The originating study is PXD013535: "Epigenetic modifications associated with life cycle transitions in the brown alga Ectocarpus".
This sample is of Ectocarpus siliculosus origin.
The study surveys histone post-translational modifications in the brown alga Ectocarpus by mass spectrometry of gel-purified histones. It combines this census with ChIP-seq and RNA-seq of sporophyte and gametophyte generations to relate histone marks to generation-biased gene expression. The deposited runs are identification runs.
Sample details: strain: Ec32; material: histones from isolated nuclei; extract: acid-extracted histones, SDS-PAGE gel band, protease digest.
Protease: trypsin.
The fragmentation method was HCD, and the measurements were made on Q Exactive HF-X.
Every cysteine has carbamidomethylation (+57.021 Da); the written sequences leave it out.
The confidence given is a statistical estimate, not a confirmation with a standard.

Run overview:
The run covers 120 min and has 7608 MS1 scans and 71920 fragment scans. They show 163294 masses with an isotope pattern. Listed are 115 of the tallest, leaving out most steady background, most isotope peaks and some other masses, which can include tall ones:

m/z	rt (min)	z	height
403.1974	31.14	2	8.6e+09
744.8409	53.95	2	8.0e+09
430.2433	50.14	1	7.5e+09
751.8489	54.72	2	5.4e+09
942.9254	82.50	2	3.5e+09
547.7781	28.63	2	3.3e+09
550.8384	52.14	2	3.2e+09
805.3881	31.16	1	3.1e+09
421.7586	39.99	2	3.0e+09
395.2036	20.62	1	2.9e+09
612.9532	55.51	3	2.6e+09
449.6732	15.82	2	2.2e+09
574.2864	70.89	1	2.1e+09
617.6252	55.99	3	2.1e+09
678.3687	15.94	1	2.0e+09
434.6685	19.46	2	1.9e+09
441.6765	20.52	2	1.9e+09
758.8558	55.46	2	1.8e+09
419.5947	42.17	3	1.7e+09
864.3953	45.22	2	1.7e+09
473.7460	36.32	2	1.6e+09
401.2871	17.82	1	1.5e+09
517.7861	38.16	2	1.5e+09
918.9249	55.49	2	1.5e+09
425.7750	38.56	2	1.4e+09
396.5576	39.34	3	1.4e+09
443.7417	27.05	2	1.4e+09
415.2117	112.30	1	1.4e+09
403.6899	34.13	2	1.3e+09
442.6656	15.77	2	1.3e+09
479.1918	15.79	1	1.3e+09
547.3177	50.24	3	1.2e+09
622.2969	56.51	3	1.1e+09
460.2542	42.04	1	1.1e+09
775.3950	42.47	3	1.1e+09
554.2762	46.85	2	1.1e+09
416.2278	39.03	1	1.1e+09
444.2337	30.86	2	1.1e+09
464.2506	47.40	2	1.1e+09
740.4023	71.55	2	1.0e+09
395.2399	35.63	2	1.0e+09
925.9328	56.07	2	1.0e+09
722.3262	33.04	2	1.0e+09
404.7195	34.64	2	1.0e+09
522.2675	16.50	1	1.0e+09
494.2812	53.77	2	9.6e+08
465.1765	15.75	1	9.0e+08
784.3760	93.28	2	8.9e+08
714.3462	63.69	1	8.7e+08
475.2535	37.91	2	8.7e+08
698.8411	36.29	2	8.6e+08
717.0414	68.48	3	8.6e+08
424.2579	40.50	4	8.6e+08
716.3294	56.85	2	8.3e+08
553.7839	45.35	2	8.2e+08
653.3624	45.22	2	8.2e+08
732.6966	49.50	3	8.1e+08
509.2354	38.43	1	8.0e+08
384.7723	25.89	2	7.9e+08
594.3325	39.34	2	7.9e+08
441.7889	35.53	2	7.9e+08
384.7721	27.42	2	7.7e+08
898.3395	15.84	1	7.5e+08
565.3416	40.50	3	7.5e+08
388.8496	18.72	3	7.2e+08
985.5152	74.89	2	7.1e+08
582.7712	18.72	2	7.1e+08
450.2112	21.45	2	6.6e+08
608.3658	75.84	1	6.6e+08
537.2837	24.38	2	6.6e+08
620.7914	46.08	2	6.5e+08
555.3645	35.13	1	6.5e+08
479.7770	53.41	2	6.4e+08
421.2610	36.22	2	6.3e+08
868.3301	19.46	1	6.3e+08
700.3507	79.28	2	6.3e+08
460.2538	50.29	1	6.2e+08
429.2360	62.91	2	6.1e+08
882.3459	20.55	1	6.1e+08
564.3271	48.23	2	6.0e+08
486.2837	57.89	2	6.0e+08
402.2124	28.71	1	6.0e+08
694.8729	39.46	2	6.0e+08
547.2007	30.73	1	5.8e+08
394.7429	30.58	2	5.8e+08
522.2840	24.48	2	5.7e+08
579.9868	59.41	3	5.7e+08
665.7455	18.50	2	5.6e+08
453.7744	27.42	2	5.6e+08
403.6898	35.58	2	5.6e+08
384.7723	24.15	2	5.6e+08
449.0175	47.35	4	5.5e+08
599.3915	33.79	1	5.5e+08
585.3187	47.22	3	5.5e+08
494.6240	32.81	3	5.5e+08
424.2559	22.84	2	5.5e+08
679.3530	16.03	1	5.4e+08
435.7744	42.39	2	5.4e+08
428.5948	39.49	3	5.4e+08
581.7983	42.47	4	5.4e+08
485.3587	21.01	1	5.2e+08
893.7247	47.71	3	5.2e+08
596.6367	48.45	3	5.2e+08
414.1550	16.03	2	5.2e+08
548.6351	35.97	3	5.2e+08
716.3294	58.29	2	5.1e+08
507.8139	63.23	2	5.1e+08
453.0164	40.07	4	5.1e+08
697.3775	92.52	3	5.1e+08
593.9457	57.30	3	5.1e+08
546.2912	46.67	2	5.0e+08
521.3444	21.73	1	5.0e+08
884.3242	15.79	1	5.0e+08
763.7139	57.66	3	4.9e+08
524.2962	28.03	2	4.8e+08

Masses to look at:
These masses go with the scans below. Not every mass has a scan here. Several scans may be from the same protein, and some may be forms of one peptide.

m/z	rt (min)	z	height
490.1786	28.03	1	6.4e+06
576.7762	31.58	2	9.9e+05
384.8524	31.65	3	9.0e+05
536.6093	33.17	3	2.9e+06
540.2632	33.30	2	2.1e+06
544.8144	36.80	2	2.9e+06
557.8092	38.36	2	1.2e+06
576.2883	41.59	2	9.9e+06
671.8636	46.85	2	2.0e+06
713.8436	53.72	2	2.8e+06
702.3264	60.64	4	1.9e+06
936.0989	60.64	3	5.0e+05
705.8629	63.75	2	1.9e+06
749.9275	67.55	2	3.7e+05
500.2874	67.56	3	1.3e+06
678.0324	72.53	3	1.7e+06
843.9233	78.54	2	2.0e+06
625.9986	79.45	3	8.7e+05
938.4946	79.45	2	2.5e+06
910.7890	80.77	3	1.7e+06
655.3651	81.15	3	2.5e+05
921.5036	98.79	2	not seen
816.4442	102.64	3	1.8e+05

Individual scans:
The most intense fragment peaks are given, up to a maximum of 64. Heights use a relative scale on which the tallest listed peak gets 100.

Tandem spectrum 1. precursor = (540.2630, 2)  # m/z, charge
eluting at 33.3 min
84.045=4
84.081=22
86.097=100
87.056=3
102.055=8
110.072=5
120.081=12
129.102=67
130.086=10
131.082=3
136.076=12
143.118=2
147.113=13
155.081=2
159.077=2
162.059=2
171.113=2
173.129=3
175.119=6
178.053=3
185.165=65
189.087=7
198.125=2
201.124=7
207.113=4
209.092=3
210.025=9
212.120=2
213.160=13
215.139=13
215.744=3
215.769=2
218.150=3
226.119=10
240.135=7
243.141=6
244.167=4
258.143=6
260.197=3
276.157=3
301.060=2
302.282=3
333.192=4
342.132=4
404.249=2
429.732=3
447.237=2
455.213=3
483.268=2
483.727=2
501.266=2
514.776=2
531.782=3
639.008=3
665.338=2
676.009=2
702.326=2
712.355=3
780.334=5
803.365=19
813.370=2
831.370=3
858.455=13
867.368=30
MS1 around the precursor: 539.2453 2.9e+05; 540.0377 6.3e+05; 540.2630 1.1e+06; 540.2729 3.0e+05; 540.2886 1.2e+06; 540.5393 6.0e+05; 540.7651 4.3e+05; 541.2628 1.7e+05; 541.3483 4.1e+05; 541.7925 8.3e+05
Ions assigned: y1 +K (147.113), y2 +W (333.192), y3 +N (447.237), y6 +GM[+15.9949]E (780.334), y7 +S (867.368), b2 +VI (213.160), y1-H2O (129.102), y1-NH3 (130.086), y7-CH4SO (803.365), a2 (185.165), internal IS-CO (173.129), internal IS (201.124), internal ISG-H2O (240.135), internal ISG (258.143), imm(E-H2O) (84.045), imm(K-NH3) (84.081), imm(L/I) (86.097), imm(N) (87.056), imm(E) (102.055)
Candidates, best first:
* VISGM[+15.9949]ENWK	99%
From: peptidylprolyl isomerase (CYN, D8LET7)

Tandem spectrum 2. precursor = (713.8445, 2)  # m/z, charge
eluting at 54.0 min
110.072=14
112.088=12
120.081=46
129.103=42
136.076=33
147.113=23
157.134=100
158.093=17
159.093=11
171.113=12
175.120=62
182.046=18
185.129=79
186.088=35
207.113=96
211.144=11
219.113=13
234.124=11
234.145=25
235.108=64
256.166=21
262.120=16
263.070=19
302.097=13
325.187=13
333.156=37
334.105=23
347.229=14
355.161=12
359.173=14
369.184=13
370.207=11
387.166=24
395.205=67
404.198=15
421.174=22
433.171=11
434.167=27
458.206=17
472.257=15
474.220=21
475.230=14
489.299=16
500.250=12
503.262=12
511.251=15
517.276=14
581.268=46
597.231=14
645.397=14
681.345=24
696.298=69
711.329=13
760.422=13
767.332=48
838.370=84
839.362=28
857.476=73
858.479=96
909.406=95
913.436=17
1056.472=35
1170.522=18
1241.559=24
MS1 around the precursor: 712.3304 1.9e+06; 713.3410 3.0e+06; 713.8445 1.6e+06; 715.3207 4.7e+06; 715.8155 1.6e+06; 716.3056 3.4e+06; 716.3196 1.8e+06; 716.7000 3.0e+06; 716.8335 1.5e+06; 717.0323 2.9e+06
Ions assigned: y1 +R (175.120), y3 +YG (395.205), y5 +AD (581.268), y6 +D (696.298), y7 +A (767.332), y8 +A (838.370), y9 +A (909.406), y10 +F (1056.472), y11 +N (1170.522), y12 +A (1241.559), b2 +AI (185.129), b3 +A (256.166), b4 +N (370.207), b5 +F (517.276), y1-NH3 (158.093), b5-NH3 (500.250), a2 (157.134), internal AN (186.088), internal FA (219.113), internal NF-CO (234.124), internal NF (262.120), internal DAD (302.097), internal ANF (333.156), imm(R-NH3) (112.088), imm(F) (120.081), imm(Y) (136.076)
Candidates, best first:
* AIANFAAADADYGR with an M+1 precursor	99%
From: Catalase (CAT, D7G1K9)

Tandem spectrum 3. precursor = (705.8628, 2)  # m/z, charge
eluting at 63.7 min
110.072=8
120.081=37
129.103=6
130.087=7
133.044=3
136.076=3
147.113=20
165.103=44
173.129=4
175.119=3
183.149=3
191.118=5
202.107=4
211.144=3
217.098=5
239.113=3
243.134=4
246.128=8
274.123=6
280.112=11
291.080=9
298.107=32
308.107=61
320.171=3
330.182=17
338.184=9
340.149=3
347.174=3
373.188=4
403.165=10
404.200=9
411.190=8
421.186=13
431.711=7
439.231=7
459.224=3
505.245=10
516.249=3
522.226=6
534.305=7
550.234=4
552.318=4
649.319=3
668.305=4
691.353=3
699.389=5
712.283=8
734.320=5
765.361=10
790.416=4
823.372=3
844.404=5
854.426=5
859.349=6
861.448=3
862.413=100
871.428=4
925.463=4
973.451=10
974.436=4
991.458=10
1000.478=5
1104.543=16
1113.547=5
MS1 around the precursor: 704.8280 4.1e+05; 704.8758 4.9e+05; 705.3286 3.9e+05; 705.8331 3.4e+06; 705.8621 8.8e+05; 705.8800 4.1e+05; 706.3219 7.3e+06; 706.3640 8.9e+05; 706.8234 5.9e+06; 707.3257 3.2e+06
Ions assigned: y1 +R (175.119), y7 (691.353), y8 +Y (854.426), y9 +A (925.463), y12^2 +PFQ (649.319), b2 +LP (211.144), y8-CH4SO (790.416), a2 (183.149), imm(F) (120.081), imm(Y) (136.076)
Candidates, best first:
* LPFQAYGALGM[+15.9949]AR	90%
From: peptidylprolyl isomerase (CYN, D8LET7)

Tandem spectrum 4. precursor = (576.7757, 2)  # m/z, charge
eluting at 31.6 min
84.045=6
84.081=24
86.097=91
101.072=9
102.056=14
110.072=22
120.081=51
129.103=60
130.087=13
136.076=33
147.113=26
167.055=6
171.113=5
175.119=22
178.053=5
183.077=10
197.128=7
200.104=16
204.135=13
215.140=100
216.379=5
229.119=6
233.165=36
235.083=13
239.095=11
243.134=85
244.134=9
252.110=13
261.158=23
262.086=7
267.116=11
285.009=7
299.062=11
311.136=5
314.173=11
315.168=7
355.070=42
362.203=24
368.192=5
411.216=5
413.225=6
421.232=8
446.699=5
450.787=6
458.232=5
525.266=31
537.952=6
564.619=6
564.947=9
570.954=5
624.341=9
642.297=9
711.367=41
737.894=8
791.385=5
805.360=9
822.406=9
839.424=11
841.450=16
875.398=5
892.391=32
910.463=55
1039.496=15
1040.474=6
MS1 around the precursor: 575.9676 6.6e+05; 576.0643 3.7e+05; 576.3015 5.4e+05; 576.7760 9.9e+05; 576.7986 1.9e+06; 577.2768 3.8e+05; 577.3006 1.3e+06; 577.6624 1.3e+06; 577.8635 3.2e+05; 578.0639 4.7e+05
Ions assigned: y1 +R (175.119), y3 +TH (413.225), y5 +ND (642.297), y6 +Y (805.360), y7 +S (892.391), y7^2 (446.699), b2 +LF (261.158), a2 (233.165), imm(L/I) (86.097), imm(H) (110.072), imm(F) (120.081), imm(Y) (136.076)
Candidates, best first:
* LFSYNDTHR	98%
From: Catalase (CAT, D7G1K9)
Further peaks fit a co-eluting peptide: LEAQSVYTNK (2+), giving y1 (147.113), b2 (243.134), b3 (314.173), y3 (362.203), y4 (525.266), y6 (711.367), y7 (839.424), y8 (910.463)

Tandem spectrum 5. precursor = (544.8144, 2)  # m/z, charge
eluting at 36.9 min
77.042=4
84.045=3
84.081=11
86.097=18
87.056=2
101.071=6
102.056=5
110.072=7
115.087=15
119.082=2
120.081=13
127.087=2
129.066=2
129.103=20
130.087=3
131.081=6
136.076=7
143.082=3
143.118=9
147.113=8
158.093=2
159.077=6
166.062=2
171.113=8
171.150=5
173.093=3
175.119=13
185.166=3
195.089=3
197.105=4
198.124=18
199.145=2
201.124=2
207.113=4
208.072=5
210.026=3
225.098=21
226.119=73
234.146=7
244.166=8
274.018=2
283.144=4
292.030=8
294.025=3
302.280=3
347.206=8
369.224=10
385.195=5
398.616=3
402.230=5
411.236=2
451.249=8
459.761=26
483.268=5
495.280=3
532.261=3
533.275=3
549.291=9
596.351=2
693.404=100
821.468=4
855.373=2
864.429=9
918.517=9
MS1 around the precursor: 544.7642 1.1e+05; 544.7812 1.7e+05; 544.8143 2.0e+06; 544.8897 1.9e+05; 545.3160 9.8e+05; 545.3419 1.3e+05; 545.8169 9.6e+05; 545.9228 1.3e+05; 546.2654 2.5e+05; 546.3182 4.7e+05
Ions assigned: y1 +R (175.119), y3 +PP (369.224), y4 +N (483.268), y5 +L (596.351), y6 +P (693.404), y6^2 (347.206), y7 +Q (821.468), y7^2 (411.236), y8 +P (918.517), y8^2 (459.761), y9^2 +A (495.280), b2 +VA (171.113), y1-NH3 (158.093), y8-NH3^2 (451.249), a2 (143.118), imm(Q-NH3) (84.045), imm(L/I) (86.097), imm(N) (87.056), imm(Q) (101.071)
Candidates, best first:
* VAPQPLNPPR	99%
From: Catalase (CAT, D7G1K9)

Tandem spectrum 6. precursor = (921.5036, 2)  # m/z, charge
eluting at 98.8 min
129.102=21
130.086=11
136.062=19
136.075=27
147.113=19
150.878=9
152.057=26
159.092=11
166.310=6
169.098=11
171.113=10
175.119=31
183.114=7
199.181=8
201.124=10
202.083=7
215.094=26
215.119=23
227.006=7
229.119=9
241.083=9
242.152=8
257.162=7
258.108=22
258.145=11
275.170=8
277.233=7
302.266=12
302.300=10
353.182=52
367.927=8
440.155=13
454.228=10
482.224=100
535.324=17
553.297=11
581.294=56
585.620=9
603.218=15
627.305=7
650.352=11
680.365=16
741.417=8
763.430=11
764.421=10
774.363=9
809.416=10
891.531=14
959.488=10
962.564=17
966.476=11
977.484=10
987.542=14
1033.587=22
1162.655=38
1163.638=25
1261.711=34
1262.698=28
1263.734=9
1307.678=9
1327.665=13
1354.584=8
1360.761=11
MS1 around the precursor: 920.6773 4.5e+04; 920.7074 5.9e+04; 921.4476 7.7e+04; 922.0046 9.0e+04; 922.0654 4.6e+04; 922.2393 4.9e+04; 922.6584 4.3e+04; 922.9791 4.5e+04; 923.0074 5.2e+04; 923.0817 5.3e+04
Ions assigned: y1 +K (147.113), y2 +Q (275.170), y4 +LF (535.324), y5 +D (650.352), y6 +L (763.430), y7 +K (891.531), y8 +A (962.564), y9 +A (1033.587), y10 +E (1162.655), y11 +V (1261.711), y12 +V (1360.761), b3 +[-17.0265]-QLQ (353.182), b4 +E (482.224), b5 +V (581.294), b6 +V (680.365), b7 +E (809.416), b12 (1307.678), y1-H2O (129.102), y1-NH3 (130.086), y2-H2O (257.162), y2-NH3 (258.145), a4 (454.228), a5 (553.297), internal EV-CO (201.124), internal EV (229.119), internal LQ (242.152), internal QE (258.108)
Candidates, best first:
* [-17.0265]-QLQEVVEAAKLDLFQK	99%
From: peptidylprolyl isomerase (CYN, D8LET7)

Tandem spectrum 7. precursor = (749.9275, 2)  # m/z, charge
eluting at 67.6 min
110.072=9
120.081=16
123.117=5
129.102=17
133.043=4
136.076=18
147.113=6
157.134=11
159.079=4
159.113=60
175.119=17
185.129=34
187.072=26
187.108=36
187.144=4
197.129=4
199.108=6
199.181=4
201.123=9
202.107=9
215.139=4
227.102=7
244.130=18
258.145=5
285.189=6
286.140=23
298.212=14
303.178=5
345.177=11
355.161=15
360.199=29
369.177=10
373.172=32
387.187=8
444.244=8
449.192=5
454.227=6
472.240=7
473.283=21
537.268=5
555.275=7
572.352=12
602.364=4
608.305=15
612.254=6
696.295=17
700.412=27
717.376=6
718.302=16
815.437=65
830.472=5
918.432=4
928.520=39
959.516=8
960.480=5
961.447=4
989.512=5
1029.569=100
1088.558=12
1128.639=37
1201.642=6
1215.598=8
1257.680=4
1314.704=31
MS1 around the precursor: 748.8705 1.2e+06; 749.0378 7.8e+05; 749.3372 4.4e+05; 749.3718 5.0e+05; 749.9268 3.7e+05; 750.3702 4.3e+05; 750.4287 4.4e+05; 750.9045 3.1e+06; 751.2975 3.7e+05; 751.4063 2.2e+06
Ions assigned: y1 +R (175.119), y5 (602.364), y7 +LD (830.472), y8 +E (959.516), y9 +E (1088.558), y10 +L (1201.642), b2 +AL (185.129), b3 +L (298.212), a2 (157.134)
Candidates, best first:
* ALLLEELDDAKIR	99%
From: Atlastin, dynamin-related GTPase (Atlastin, D7FX45)
Further peaks fit a co-eluting peptide: SVGEVTIDQVIGGAR (2+), giving b2 (187.108), b3 (244.130), y3 (303.178), y4 (360.199), b4 (373.172), b5 (472.240), y5 (473.283), y6 (572.352), y7 (700.412), y8 (815.437), y9 (928.520), y10 (1029.569), y11 (1128.639), y12 (1257.680), y13 (1314.704)

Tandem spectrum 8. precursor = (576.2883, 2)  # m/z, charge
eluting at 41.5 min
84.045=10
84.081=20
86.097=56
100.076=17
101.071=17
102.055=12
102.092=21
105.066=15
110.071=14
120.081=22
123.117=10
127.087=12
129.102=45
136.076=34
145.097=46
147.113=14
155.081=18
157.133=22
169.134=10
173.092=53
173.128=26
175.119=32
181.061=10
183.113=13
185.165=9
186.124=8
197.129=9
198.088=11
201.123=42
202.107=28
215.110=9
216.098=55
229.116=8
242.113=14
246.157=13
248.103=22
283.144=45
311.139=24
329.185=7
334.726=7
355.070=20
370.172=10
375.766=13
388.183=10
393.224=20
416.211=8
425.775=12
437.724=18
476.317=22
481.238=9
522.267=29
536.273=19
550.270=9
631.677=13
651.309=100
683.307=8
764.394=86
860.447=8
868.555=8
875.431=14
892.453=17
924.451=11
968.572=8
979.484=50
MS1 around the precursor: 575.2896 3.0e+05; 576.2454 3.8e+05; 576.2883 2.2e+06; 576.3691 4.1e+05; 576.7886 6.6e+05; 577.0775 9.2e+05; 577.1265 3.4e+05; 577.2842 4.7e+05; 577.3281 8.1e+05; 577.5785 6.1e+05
Ions assigned: y1 +R (175.119), y2 +A (246.157), y3 +F (393.224), y4 +E (522.267), y5 +E (651.309), y6 +I (764.394), y7 +Q (892.453), y8 +S (979.484), b2 +AT (173.092), b4 +SQ (388.183), y7-NH3 (875.431), y7-H2O^2 (437.724), y8-H2O^2 (481.238), b2-H2O (155.081), b3-H2O (242.113), b4-H2O (370.172), a2 (145.097), internal SQ-H2O (198.088), internal SQ (216.098), imm(E-H2O) (84.045), imm(L/I) (86.097), imm(Q) (101.071), imm(E) (102.055), imm(F) (120.081)
Candidates, best first:
* ATSQIEEFAR	99%
From: Catalase (CAT, D7G1K9)

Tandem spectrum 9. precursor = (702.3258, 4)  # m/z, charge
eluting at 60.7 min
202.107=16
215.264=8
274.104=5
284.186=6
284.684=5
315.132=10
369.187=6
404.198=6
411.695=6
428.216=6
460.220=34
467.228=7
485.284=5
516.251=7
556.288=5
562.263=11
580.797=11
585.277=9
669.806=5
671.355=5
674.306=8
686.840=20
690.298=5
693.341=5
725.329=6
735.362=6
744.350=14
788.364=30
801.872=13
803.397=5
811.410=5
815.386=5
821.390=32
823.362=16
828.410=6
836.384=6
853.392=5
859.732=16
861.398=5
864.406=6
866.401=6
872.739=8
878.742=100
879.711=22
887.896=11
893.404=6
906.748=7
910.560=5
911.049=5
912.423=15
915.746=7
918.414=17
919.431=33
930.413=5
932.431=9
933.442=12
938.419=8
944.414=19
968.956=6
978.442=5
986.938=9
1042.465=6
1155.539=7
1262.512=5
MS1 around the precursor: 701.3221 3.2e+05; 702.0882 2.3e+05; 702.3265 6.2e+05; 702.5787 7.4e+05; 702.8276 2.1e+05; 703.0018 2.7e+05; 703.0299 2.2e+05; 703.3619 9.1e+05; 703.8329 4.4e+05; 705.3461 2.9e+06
Ions assigned: y9^2 (556.288), y11^2 +NF (686.840), y12^2 +D (744.350), y13^2 +D (801.872), y15^2 +GD (887.896), y16^2 +T (938.419), y17^2 +P (986.938), y20^3 +ARY (788.364), y21^3 +V (821.390), y22^3 +D (859.732), y23^3 +G (878.742), y24^3 +T (912.423), b7 (671.355), y5-NH3^2 (369.187), y17-NH3^2 (978.442), internal TGD (274.104)
Candidates, best first:
* ATGDVARYPTGDDDNFTQAGEFFRR	99%
From: Catalase (CAT, D7G1K9)

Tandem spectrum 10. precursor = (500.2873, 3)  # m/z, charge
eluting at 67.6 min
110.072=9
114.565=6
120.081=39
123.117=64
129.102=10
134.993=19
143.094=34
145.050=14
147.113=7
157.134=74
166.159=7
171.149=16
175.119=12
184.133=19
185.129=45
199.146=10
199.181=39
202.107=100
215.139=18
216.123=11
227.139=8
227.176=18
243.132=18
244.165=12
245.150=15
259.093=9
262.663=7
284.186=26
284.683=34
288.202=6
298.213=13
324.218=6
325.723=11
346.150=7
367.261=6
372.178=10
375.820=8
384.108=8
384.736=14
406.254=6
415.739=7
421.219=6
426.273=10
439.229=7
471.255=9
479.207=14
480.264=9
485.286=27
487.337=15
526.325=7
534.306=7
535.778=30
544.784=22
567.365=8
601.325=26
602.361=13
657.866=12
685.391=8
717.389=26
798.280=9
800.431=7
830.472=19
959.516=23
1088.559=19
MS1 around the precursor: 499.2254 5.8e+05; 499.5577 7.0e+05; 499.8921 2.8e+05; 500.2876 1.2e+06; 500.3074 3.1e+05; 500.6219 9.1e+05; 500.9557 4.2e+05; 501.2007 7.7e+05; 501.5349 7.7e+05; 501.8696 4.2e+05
The same neutral mass as scan 7, in a different charge state and at about the same time. Shared peaks include that scan's b2, b3, y1, y5, y7, y8 and y9.
Ions assigned: y1 +R (175.119), y2 +I (288.202), y4 +AK (487.337), y5 +D (602.361), y6 +D (717.389), y7 +L (830.472), y7^2 (415.739), y8 +E (959.516), y8^2 (480.264), y9 +E (1088.559), y9^2 (544.784), y10^2 +L (601.325), y11^2 +L (657.866), b2 +AL (185.129), b3 +L (298.213), y8-H2O^2 (471.255), y9-H2O^2 (535.778), a2 (157.134), internal LEE (372.178)
Candidates, best first:
* ALLLEELDDAKIR	99%
From: Atlastin, dynamin-related GTPase (Atlastin, D7FX45)

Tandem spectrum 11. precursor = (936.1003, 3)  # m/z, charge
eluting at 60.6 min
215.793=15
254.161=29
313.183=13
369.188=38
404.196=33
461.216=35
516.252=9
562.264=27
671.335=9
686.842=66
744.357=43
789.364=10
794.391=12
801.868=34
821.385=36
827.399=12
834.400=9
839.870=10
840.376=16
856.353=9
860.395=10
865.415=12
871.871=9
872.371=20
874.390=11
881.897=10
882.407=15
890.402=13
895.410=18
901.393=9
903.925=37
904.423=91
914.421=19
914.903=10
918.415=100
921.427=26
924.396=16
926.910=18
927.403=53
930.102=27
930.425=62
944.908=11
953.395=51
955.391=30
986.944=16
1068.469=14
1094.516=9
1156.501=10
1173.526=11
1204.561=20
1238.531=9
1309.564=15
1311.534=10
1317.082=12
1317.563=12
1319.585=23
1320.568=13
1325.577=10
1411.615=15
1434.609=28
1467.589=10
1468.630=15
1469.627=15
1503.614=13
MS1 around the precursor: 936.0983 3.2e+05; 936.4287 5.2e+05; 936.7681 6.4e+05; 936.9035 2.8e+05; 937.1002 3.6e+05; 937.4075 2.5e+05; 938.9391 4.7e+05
The same neutral mass as scan 9, at another charge and at about the same time. Recurring here: scan 9's y11^2, y12^2, y13^2 and y17^2.
Ions assigned: y4^2 (313.183), y11^2 (686.842), y12^2 +D (744.357), y13^2 +D (801.868), y17^2 (986.944), y18^2 +Y (1068.469), b7 (671.335), b8 +Y (834.400), b12 (1204.561), b13 +D (1319.585), b14 +D (1434.609), b23^2 (1238.531), y5-NH3^2 (369.188), y6-NH3 (794.391), y7-NH3 (865.415), y20-NH3^2 (1173.526), b9-NH3 (914.421), b22-NH3^2 (1156.501), p-H2O^3 (930.102), p-NH3^3 (930.425)
Candidates, best first:
* ATGDVARYPTGDDDNFTQAGEFFRR	90%
From: Catalase (CAT, D7G1K9)

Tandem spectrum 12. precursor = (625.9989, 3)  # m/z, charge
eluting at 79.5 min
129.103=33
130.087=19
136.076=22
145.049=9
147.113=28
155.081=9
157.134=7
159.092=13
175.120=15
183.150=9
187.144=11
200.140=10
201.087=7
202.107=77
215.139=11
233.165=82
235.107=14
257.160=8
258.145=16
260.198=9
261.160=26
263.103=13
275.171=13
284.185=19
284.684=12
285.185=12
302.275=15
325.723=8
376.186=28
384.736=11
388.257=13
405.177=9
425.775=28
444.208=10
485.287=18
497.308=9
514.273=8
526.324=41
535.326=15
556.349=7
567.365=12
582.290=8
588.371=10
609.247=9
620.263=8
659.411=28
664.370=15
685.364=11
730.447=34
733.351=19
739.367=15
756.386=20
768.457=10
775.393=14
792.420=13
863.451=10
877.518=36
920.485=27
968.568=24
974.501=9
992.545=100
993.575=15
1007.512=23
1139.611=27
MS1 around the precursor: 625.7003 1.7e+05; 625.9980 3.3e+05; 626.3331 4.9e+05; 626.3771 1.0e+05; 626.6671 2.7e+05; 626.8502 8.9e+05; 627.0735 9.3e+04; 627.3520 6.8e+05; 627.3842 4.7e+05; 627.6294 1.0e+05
Ions assigned: y1 +K (147.113), y2 +Q (275.171), y3 +I (388.257), y4 +F (535.326), y5 +E (664.370), y6 +Q (792.420), y7 +A (863.451), y8 +G (920.485), y9 +S (1007.512), b2 +LT (215.139), b4 +DN (444.208), b7 +IAG (685.364), b8 +A (756.386), y1-H2O (129.103), y1-NH3 (130.087), y2-H2O (257.160), y2-NH3 (258.145), y6-NH3 (775.393), b8-NH3 (739.367), a2 (187.144), internal QEF (405.177)
Candidates, best first:
* LTDNIAGALSGAQEFIQK	99%
From: Catalase (CAT, D7G1K9)
Further peaks fit a co-eluting peptide: IFDFAATNLIK (2+), giving y2 (260.198), b2 (261.160), b3 (376.186), y5 (588.371), y6 (659.411), y7 (730.447), y8 (877.518), y9 (992.545), y10 (1139.611)

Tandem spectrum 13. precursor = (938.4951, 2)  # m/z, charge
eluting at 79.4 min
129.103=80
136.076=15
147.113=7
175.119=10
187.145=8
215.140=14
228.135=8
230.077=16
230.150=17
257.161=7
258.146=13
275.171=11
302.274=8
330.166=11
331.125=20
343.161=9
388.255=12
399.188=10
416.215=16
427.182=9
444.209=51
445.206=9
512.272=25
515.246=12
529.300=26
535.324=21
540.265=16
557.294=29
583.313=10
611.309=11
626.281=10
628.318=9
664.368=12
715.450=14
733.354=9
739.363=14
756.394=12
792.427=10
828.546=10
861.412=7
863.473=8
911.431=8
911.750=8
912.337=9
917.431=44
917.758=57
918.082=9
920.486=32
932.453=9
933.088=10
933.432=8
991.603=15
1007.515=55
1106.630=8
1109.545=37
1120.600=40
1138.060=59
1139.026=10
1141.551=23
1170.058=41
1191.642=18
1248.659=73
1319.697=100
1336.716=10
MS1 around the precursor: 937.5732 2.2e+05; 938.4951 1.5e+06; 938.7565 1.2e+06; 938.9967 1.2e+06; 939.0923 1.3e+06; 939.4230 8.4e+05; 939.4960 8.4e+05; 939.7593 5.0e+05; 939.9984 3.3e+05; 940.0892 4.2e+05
The same neutral mass as scan 12, in a different charge state and at about the same time. Shared peaks include scan 12's y1, y2, y3, y4, y5, y6, y8 and y9.
Ions assigned: y1 +K (147.113), y2 +Q (275.171), y3 +I (388.255), y4 +F (535.324), y5 +E (664.368), y6 +Q (792.427), y8 +GA (920.486), y9 +S (1007.515), y10 +L (1120.600), y11 +A (1191.642), y12 +G (1248.659), y13 +A (1319.697), b2 +LT (215.140), b3 +D (330.166), b4 +N (444.209), b5 +I (557.294), b8 +AGA (756.394), y1-H2O (129.103), y2-H2O (257.161), y2-NH3 (258.146), b4-NH3 (427.182), b5-NH3 (540.265), b6-NH3 (611.309), b8-NH3 (739.363), a2 (187.145), a4 (416.215), a5 (529.300), internal NI (228.135), internal DN (230.077), internal TDN (331.125), internal DNI (343.161)
Candidates, best first:
* LTDNIAGALSGAQEFIQK	99%
From: Catalase (CAT, D7G1K9)

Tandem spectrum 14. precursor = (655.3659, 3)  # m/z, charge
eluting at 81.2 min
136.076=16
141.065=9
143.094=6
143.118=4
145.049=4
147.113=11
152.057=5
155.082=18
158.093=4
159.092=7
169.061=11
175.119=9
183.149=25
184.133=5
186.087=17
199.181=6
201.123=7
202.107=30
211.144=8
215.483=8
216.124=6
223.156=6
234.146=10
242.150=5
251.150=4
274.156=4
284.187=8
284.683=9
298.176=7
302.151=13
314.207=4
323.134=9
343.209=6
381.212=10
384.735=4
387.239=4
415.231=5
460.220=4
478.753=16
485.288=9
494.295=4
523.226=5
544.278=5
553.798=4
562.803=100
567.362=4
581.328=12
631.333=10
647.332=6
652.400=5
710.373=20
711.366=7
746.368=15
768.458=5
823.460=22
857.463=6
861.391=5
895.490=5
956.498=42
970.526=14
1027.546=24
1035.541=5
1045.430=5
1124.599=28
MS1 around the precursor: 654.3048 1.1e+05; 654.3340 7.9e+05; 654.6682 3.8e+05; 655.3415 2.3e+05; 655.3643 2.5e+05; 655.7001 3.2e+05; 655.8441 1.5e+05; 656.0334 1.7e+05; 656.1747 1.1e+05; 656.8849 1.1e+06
Ions assigned: y1 +R (175.119), y3 +PA (343.209), y5 +CK (631.333), y6 +D (746.368), y8 +PI (956.498), y8^2 (478.753), b2 +PI (211.144), b3 +S (298.176), b6 +LLQ (652.400), y1-NH3 (158.093), a2 (183.149), internal ISL (314.207), imm(W) (159.092)
Candidates, best first:
* PISLLQWGLPIDCKPAR	99%
From: peptidylprolyl isomerase (CYN, D8LET7)

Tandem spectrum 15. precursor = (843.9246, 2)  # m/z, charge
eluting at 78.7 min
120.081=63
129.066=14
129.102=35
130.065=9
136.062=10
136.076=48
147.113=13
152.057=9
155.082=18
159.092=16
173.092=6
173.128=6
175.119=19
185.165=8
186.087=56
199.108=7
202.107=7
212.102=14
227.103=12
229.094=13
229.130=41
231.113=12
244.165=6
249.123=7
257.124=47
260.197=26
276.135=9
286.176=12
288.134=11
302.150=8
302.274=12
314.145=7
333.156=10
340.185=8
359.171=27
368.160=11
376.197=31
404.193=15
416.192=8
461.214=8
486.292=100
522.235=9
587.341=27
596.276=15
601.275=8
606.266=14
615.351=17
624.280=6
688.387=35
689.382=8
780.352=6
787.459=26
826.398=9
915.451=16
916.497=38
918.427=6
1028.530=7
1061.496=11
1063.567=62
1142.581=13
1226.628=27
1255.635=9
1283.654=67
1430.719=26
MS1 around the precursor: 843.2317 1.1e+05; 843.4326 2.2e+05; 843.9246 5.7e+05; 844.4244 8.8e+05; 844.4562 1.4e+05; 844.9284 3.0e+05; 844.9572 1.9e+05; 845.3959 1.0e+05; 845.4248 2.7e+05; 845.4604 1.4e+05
Ions assigned: y1 +K (147.113), y2 +L (260.197), y4 +PE (486.292), y5 +T (587.341), y6 +T (688.387), y7 +V (787.459), y8 +E (916.497), y9 +F (1063.567), y10 +Y (1226.628), y11 +G (1283.654), y12 +F (1430.719), b2 +GA (129.066), b3 +G (186.087), b4 +A (257.124), b5 +F (404.193), b6 +G (461.214), b7 +Y (624.280), y1-H2O (129.102), b7-H2O (606.266), a4 (229.130), a5 (376.197), internal TP (199.108), internal PE (227.103), internal GAF (276.135), internal GAFG (333.156), internal PEL (340.185), internal FGY (368.160), imm(F) (120.081), imm(Y) (136.076)
Candidates, best first:
* GAGAFGYFEVTTPELK	99%
From: Catalase (CAT, D7G1K9)
Further peaks fit a co-eluting peptide: TALFLNLANDPTIER (2+), giving b2 (173.092), y1 (175.119), b3 (286.176), y8 (915.451), y9 (1028.530), y10 (1142.581)

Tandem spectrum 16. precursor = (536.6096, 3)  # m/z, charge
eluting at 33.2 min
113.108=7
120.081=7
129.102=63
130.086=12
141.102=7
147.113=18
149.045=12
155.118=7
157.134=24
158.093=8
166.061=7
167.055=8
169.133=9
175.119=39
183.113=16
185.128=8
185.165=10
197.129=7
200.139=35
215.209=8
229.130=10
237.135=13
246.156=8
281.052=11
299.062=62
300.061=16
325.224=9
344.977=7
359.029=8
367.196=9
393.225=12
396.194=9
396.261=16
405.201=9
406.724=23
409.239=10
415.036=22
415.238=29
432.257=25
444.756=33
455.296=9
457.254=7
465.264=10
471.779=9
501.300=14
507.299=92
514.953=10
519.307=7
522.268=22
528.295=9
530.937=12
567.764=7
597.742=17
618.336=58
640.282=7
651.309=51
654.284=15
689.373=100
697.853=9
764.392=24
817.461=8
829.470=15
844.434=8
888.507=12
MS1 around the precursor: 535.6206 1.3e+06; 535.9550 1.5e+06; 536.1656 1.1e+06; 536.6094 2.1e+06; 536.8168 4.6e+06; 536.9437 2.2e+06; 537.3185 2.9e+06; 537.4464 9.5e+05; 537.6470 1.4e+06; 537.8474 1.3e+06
Against scan 8, this peptide measures about 456.24 Da heavier. The peaks in common include that scan's y1, y2, y3, y4, y5 and y6. Moved by the same mass: scan 8's b4 to 844.434 (b8 here).
Ions assigned: y1 +R (175.119), y2 +A (246.156), y3 +F (393.225), y4 +E (522.268), y5 +E (651.309), y6 +I (764.392), y12^2 (697.853), b4 (457.254), b4^2 (229.130), b5 +A (528.295), b8 +TSQ (844.434), y1-NH3 (158.093), p-NH3^3 (530.937), imm(F) (120.081)
Candidates, best first:
* GRDKATSQIEEFAR	99%
From: Catalase (CAT, D7G1K9)

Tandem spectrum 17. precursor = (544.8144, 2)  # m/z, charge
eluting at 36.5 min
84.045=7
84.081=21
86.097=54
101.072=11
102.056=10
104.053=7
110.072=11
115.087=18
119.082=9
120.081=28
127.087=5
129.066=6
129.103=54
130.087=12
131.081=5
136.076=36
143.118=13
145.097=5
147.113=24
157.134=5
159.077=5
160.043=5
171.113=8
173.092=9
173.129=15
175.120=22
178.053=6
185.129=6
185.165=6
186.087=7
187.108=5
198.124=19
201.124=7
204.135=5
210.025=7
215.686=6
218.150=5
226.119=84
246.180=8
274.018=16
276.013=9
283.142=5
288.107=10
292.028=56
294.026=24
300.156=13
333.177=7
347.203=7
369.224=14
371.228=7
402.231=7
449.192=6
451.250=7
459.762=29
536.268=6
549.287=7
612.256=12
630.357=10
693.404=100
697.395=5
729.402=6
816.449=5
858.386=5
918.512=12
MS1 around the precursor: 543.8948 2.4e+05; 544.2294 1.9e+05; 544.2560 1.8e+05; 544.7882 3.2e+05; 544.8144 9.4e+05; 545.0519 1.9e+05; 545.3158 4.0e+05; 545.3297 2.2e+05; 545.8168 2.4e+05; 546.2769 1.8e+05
The same precursor as scan 5 and at about the same time. Shared peaks include scan 5's b2, y1, y3, y6, y6^2, y8 and y8^2.
Ions assigned: y1 +R (175.120), y3 +PP (369.224), y6 +PLN (693.404), y6^2 (347.203), y8 +PQ (918.512), y8^2 (459.762), b2 +VA (171.113), y8-NH3^2 (451.250), a2 (143.118), imm(Q-NH3) (84.045), imm(L/I) (86.097), imm(Q) (101.072)
Candidates, best first:
* VAPQPLNPPR	90%
From: Catalase (CAT, D7G1K9)

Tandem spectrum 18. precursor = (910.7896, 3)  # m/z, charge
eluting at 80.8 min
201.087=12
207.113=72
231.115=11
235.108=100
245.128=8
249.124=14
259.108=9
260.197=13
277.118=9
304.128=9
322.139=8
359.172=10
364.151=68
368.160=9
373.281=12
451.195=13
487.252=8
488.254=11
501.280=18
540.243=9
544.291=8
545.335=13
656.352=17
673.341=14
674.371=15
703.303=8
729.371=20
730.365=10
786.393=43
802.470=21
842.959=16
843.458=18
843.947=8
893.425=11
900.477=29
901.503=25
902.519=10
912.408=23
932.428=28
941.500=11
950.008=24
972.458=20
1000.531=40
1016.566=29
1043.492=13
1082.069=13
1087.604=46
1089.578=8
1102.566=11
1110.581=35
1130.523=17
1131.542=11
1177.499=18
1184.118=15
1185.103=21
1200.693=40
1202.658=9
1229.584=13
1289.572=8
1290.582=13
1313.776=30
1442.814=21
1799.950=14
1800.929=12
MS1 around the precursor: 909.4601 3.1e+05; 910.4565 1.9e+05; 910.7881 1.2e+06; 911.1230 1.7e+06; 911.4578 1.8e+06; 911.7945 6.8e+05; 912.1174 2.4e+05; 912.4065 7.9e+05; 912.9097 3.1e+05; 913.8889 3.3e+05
Ions assigned: y2 +IK (260.197), y3 +I (373.281), y5 +GD (545.335), y6 +E (674.371), y7 +K (802.470), y9 +DV (1016.566), y10 +A (1087.604), y11 +L (1200.693), y12 +L (1313.776), y13 +E (1442.814), y15^2 +NQ (842.959), y16 +D (1799.950), y16^2 (900.477), y17^2 +V (950.008), y18^2 +T (1000.531), y19^2 +Y (1082.069), y20^2 +G (1110.581), y21^2 +F (1184.118), b2 +YA (235.108), b3 +E (364.151), y6-H2O (656.352), y17-NH3^2 (941.500), a2 (207.113), internal AE (201.087), internal EF-CO (249.124), internal EF-H2O (259.108), internal EF (277.118), internal GYT-H2O (304.128), internal GYT (322.139), internal FGY (368.160), y15^2 iso1 (843.458)
Candidates, best first:
* YAEFGYTVDNQELLADVKEGDIIK	99%
From: peptidylprolyl isomerase (CYN, D8LET7)

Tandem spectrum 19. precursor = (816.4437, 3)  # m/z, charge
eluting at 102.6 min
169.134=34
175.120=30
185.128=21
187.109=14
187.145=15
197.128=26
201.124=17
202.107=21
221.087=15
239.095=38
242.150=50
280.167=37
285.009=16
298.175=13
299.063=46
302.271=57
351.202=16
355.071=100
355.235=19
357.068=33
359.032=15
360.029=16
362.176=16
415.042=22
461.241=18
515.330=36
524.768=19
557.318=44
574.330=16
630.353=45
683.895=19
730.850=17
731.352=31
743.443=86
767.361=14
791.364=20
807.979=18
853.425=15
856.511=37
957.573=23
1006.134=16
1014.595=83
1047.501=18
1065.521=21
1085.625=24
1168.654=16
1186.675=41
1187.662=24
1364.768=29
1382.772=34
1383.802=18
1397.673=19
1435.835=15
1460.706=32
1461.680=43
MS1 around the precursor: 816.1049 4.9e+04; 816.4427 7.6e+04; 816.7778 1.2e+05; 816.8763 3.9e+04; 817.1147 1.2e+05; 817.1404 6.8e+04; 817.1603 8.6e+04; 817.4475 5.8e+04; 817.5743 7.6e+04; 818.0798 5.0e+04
Ions assigned: y1 +R (175.120), y4 +LVQ (515.330), y5 +D (630.353), y6 +I (743.443), y7 +I (856.511), y8 +T (957.573), y9 +G (1014.595), y10 +A (1085.625), y11 +T (1186.675), b3 +LTM[+15.9949] (362.176), b4 +V (461.241), b5 +L (574.330), b10 (1065.521), y11-H2O (1168.654), y13-H2O (1364.768), y14-H2O (1435.835), b2-H2O (197.128), b3-CH4SO (298.175), b10-H2O (1047.501), a2 (187.145)
Candidates, best first:
* LTM[+15.9949]VLDGFTAPVTAGTIIDLVQR	99%
From: peptidylprolyl isomerase (CYN, D8LET7)

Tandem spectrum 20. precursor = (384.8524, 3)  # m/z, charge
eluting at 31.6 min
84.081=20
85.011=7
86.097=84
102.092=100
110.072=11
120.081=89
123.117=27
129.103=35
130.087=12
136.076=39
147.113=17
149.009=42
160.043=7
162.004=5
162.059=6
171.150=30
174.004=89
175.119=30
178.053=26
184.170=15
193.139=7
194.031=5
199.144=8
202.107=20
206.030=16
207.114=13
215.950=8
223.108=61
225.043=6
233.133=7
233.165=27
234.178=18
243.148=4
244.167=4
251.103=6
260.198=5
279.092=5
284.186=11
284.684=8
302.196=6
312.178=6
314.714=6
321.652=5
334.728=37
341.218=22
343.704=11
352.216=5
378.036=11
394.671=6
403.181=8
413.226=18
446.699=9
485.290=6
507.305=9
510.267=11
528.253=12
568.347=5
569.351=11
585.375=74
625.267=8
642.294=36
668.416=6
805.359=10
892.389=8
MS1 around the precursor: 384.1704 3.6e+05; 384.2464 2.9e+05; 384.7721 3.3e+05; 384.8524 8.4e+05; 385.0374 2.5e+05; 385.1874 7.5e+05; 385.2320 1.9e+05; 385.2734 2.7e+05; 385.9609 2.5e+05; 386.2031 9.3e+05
The same neutral mass as scan 4, in a different charge state and at about the same time. The peaks in common include that scan's y1, y3, y5, y6, y7 and y7^2.
Ions assigned: y1 +R (175.119), y2 +H (312.178), y3 +T (413.226), y3^2 (207.114), y4 +D (528.253), y5 +N (642.294), y5^2 (321.652), y6 +Y (805.359), y6^2 (403.181), y7 +S (892.389), y7^2 (446.699), y5-NH3 (625.267), y6-NH3^2 (394.671), b2-H2O (243.148), a2 (233.165), imm(L/I) (86.097), imm(H) (110.072), imm(F) (120.081), imm(Y) (136.076)
Candidates, best first:
* LFSYNDTHR	99%
From: Catalase (CAT, D7G1K9)

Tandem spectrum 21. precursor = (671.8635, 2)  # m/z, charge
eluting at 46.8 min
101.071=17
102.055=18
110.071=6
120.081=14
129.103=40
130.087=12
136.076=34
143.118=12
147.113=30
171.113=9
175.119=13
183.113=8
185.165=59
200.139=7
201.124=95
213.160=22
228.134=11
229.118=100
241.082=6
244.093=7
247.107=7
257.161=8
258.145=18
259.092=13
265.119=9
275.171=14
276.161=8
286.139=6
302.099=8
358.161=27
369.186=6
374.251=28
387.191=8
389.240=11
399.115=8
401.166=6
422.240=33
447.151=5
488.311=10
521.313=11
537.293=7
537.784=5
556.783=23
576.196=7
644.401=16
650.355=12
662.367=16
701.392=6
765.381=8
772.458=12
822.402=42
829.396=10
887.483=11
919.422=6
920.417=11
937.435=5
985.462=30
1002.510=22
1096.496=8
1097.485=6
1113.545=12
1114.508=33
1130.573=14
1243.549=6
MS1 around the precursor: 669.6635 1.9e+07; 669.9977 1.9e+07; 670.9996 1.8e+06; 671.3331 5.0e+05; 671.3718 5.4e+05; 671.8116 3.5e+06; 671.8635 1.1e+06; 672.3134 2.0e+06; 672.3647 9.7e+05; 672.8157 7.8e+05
Ions assigned: y1 +K (147.113), y3 +LE (389.240), y4 +V (488.311), y6 +GV (644.401), y8 +GA (772.458), y9 +D (887.483), y10 +D (1002.510), y11 +Q (1130.573), b2 +IV (213.160), y1-H2O (129.103), y1-NH3 (130.087), y2-H2O (258.145), y11-NH3 (1113.545), y11-H2O^2 (556.783), a2 (185.165), internal AGV (228.134), internal DGA (244.093), imm(Q) (101.071), imm(E) (102.055)
Candidates, best first:
* IVQDDGAGVVLEK	99%
From: peptidylprolyl isomerase (CYN, D8LET7)
Further peaks fit a co-eluting peptide: VEEYGDEVFQK (2+), giving b2 (229.118), y2 (275.171), b3 (358.161), y3 (422.240), y4 (521.313), y5 (650.355), y6 (765.381), y7 (822.402), y8 (985.462), y9 (1114.508), y10 (1243.549)

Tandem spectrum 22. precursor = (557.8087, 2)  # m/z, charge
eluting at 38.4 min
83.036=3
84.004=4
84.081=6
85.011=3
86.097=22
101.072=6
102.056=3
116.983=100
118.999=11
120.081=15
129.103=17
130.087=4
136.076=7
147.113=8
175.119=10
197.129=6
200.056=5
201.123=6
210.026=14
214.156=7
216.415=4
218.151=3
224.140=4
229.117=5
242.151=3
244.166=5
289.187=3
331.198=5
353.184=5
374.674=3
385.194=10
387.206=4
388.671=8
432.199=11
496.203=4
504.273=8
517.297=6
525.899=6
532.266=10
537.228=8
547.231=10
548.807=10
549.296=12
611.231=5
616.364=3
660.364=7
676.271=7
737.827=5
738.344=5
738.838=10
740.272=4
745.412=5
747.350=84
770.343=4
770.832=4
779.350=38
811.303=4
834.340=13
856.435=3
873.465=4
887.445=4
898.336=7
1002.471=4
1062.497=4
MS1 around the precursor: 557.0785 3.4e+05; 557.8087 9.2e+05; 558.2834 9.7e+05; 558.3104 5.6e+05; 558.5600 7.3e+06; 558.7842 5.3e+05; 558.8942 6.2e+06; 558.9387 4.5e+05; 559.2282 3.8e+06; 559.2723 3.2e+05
Ions assigned: y1 +K (147.113), y2 +A (218.151), y3 +A (289.187), y5 +VE (517.297), y6 +V (616.364), y7 +E (745.412), y8 +Q (873.465), b2 +QL (242.151), y1-H2O (129.103), y1-NH3 (130.087), y2-NH3 (201.123), y8-NH3 (856.435), b2-H2O (224.140), b3-NH3 (353.184), a1 (101.072), a2 (214.156), p-H2O^2 (548.807), p-NH3^2 (549.296), imm(K-NH3) (84.081), imm(L/I) (86.097), imm(E) (102.056)
Candidates, best first:
* QLQEVVEAAK	99%
From: peptidylprolyl isomerase (CYN, D8LET7)

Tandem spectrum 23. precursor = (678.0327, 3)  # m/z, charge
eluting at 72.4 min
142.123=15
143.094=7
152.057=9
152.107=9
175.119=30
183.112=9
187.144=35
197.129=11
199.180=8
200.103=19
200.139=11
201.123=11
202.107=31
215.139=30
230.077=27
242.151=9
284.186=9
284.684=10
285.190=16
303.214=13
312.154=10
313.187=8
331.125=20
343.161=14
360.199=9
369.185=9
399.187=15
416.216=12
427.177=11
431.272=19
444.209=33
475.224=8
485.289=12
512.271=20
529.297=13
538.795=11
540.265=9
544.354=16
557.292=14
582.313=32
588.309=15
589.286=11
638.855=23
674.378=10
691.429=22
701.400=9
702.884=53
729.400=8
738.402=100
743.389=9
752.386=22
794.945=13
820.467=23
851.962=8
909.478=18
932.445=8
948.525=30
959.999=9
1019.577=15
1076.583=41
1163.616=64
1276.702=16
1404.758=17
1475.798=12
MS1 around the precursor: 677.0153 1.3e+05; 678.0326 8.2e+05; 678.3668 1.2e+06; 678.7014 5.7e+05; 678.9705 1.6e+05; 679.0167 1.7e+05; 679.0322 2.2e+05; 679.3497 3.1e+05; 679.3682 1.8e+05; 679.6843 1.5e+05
Relative to scan 13, the neutral mass is about 156.10 Da heavier. Shared peaks include scan 13's b2, b4 and b5. Moved by the same mass: that scan's y1 to 303.214 (y2 here), y2 to 431.272 (y3 here), y3 to 544.354 (y4 here), y4 to 691.429 (y5 here), y5 to 820.467 (y6 here).
Ions assigned: y1 +R (175.119), y2 +K (303.214), y3 +Q (431.272), y4 +I (544.354), y5 +F (691.429), y6 +E (820.467), y7 +Q (948.525), y9 +GA (1076.583), y9^2 (538.795), y10 +S (1163.616), y10^2 (582.313), y11 +L (1276.702), y11^2 (638.855), y12^2 +A (674.378), y13 +G (1404.758), y13^2 (702.884), y14 +A (1475.798), y14^2 (738.402), y15^2 +I (794.945), y16^2 +N (851.962), y17^2 +D (909.478), y18^2 +T (959.999), b2 +LT (215.139), b4 +DN (444.209), b5 +I (557.292), y14-H2O^2 (729.400), b2-H2O (197.129), b3-H2O (312.154), b4-NH3 (427.177), b5-NH3 (540.265), a2 (187.144), a4 (416.216), a5 (529.297), internal LS-H2O (183.112), internal AQ (200.103), internal LS (201.123), internal DN (230.077), internal IQ (242.151), internal IAGA (313.187), internal TDN (331.125), internal DNI (343.161)
Candidates, best first:
* LTDNIAGALSGAQEFIQKR	99%
From: Catalase (CAT, D7G1K9)

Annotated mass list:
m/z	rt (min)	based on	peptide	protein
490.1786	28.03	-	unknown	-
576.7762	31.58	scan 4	LFSYNDTHR	CAT
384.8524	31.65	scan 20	LFSYNDTHR	CAT
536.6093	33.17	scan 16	GRDKATSQIEEFAR	CAT
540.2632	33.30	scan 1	VISGM[+15.9949]ENWK	CYN
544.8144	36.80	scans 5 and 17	VAPQPLNPPR	CAT
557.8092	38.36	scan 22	QLQEVVEAAK	CYN
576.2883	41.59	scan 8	ATSQIEEFAR	CAT
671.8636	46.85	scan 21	IVQDDGAGVVLEK	CYN
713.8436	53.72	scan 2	AIANFAAADADYGR with an M+1 precursor	CAT
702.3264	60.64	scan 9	ATGDVARYPTGDDDNFTQAGEFFRR	CAT
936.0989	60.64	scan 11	ATGDVARYPTGDDDNFTQAGEFFRR	CAT
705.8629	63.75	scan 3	LPFQAYGALGM[+15.9949]AR	CYN
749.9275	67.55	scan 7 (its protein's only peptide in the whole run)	ALLLEELDDAKIR	Atlastin (rests on one peptide)
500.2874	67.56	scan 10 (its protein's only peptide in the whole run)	ALLLEELDDAKIR	Atlastin (rests on one peptide)
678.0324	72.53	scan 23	LTDNIAGALSGAQEFIQKR	CAT
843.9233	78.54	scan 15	GAGAFGYFEVTTPELK	CAT
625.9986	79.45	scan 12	LTDNIAGALSGAQEFIQK	CAT
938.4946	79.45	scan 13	LTDNIAGALSGAQEFIQK	CAT
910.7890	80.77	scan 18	YAEFGYTVDNQELLADVKEGDIIK	CYN
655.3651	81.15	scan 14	PISLLQWGLPIDCKPAR	CYN
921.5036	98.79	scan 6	[-17.0265]-QLQEVVEAAKLDLFQK	CYN
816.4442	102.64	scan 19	LTM[+15.9949]VLDGFTAPVTAGTIIDLVQR	CYN

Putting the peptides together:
- Scans 1, 3, 6, 14, 18, 19, 21 and 22: 8 peptides of peptidylprolyl isomerase (CYN, D8LET7). These scans cover residues 107-139, 191-203, 280-302, 373-385, 418-441 and 445-453 of its 456 residues.
- Scans 2, 4, 5, 8, 9, 11, 12, 13, 15, 16, 17, 20 and 23: 9 peptides of Catalase (CAT, D7G1K9). These scans cover residues 2-15, 74-89, 352-360, 424-448, 458-490 and 510-519 of its 538 residues.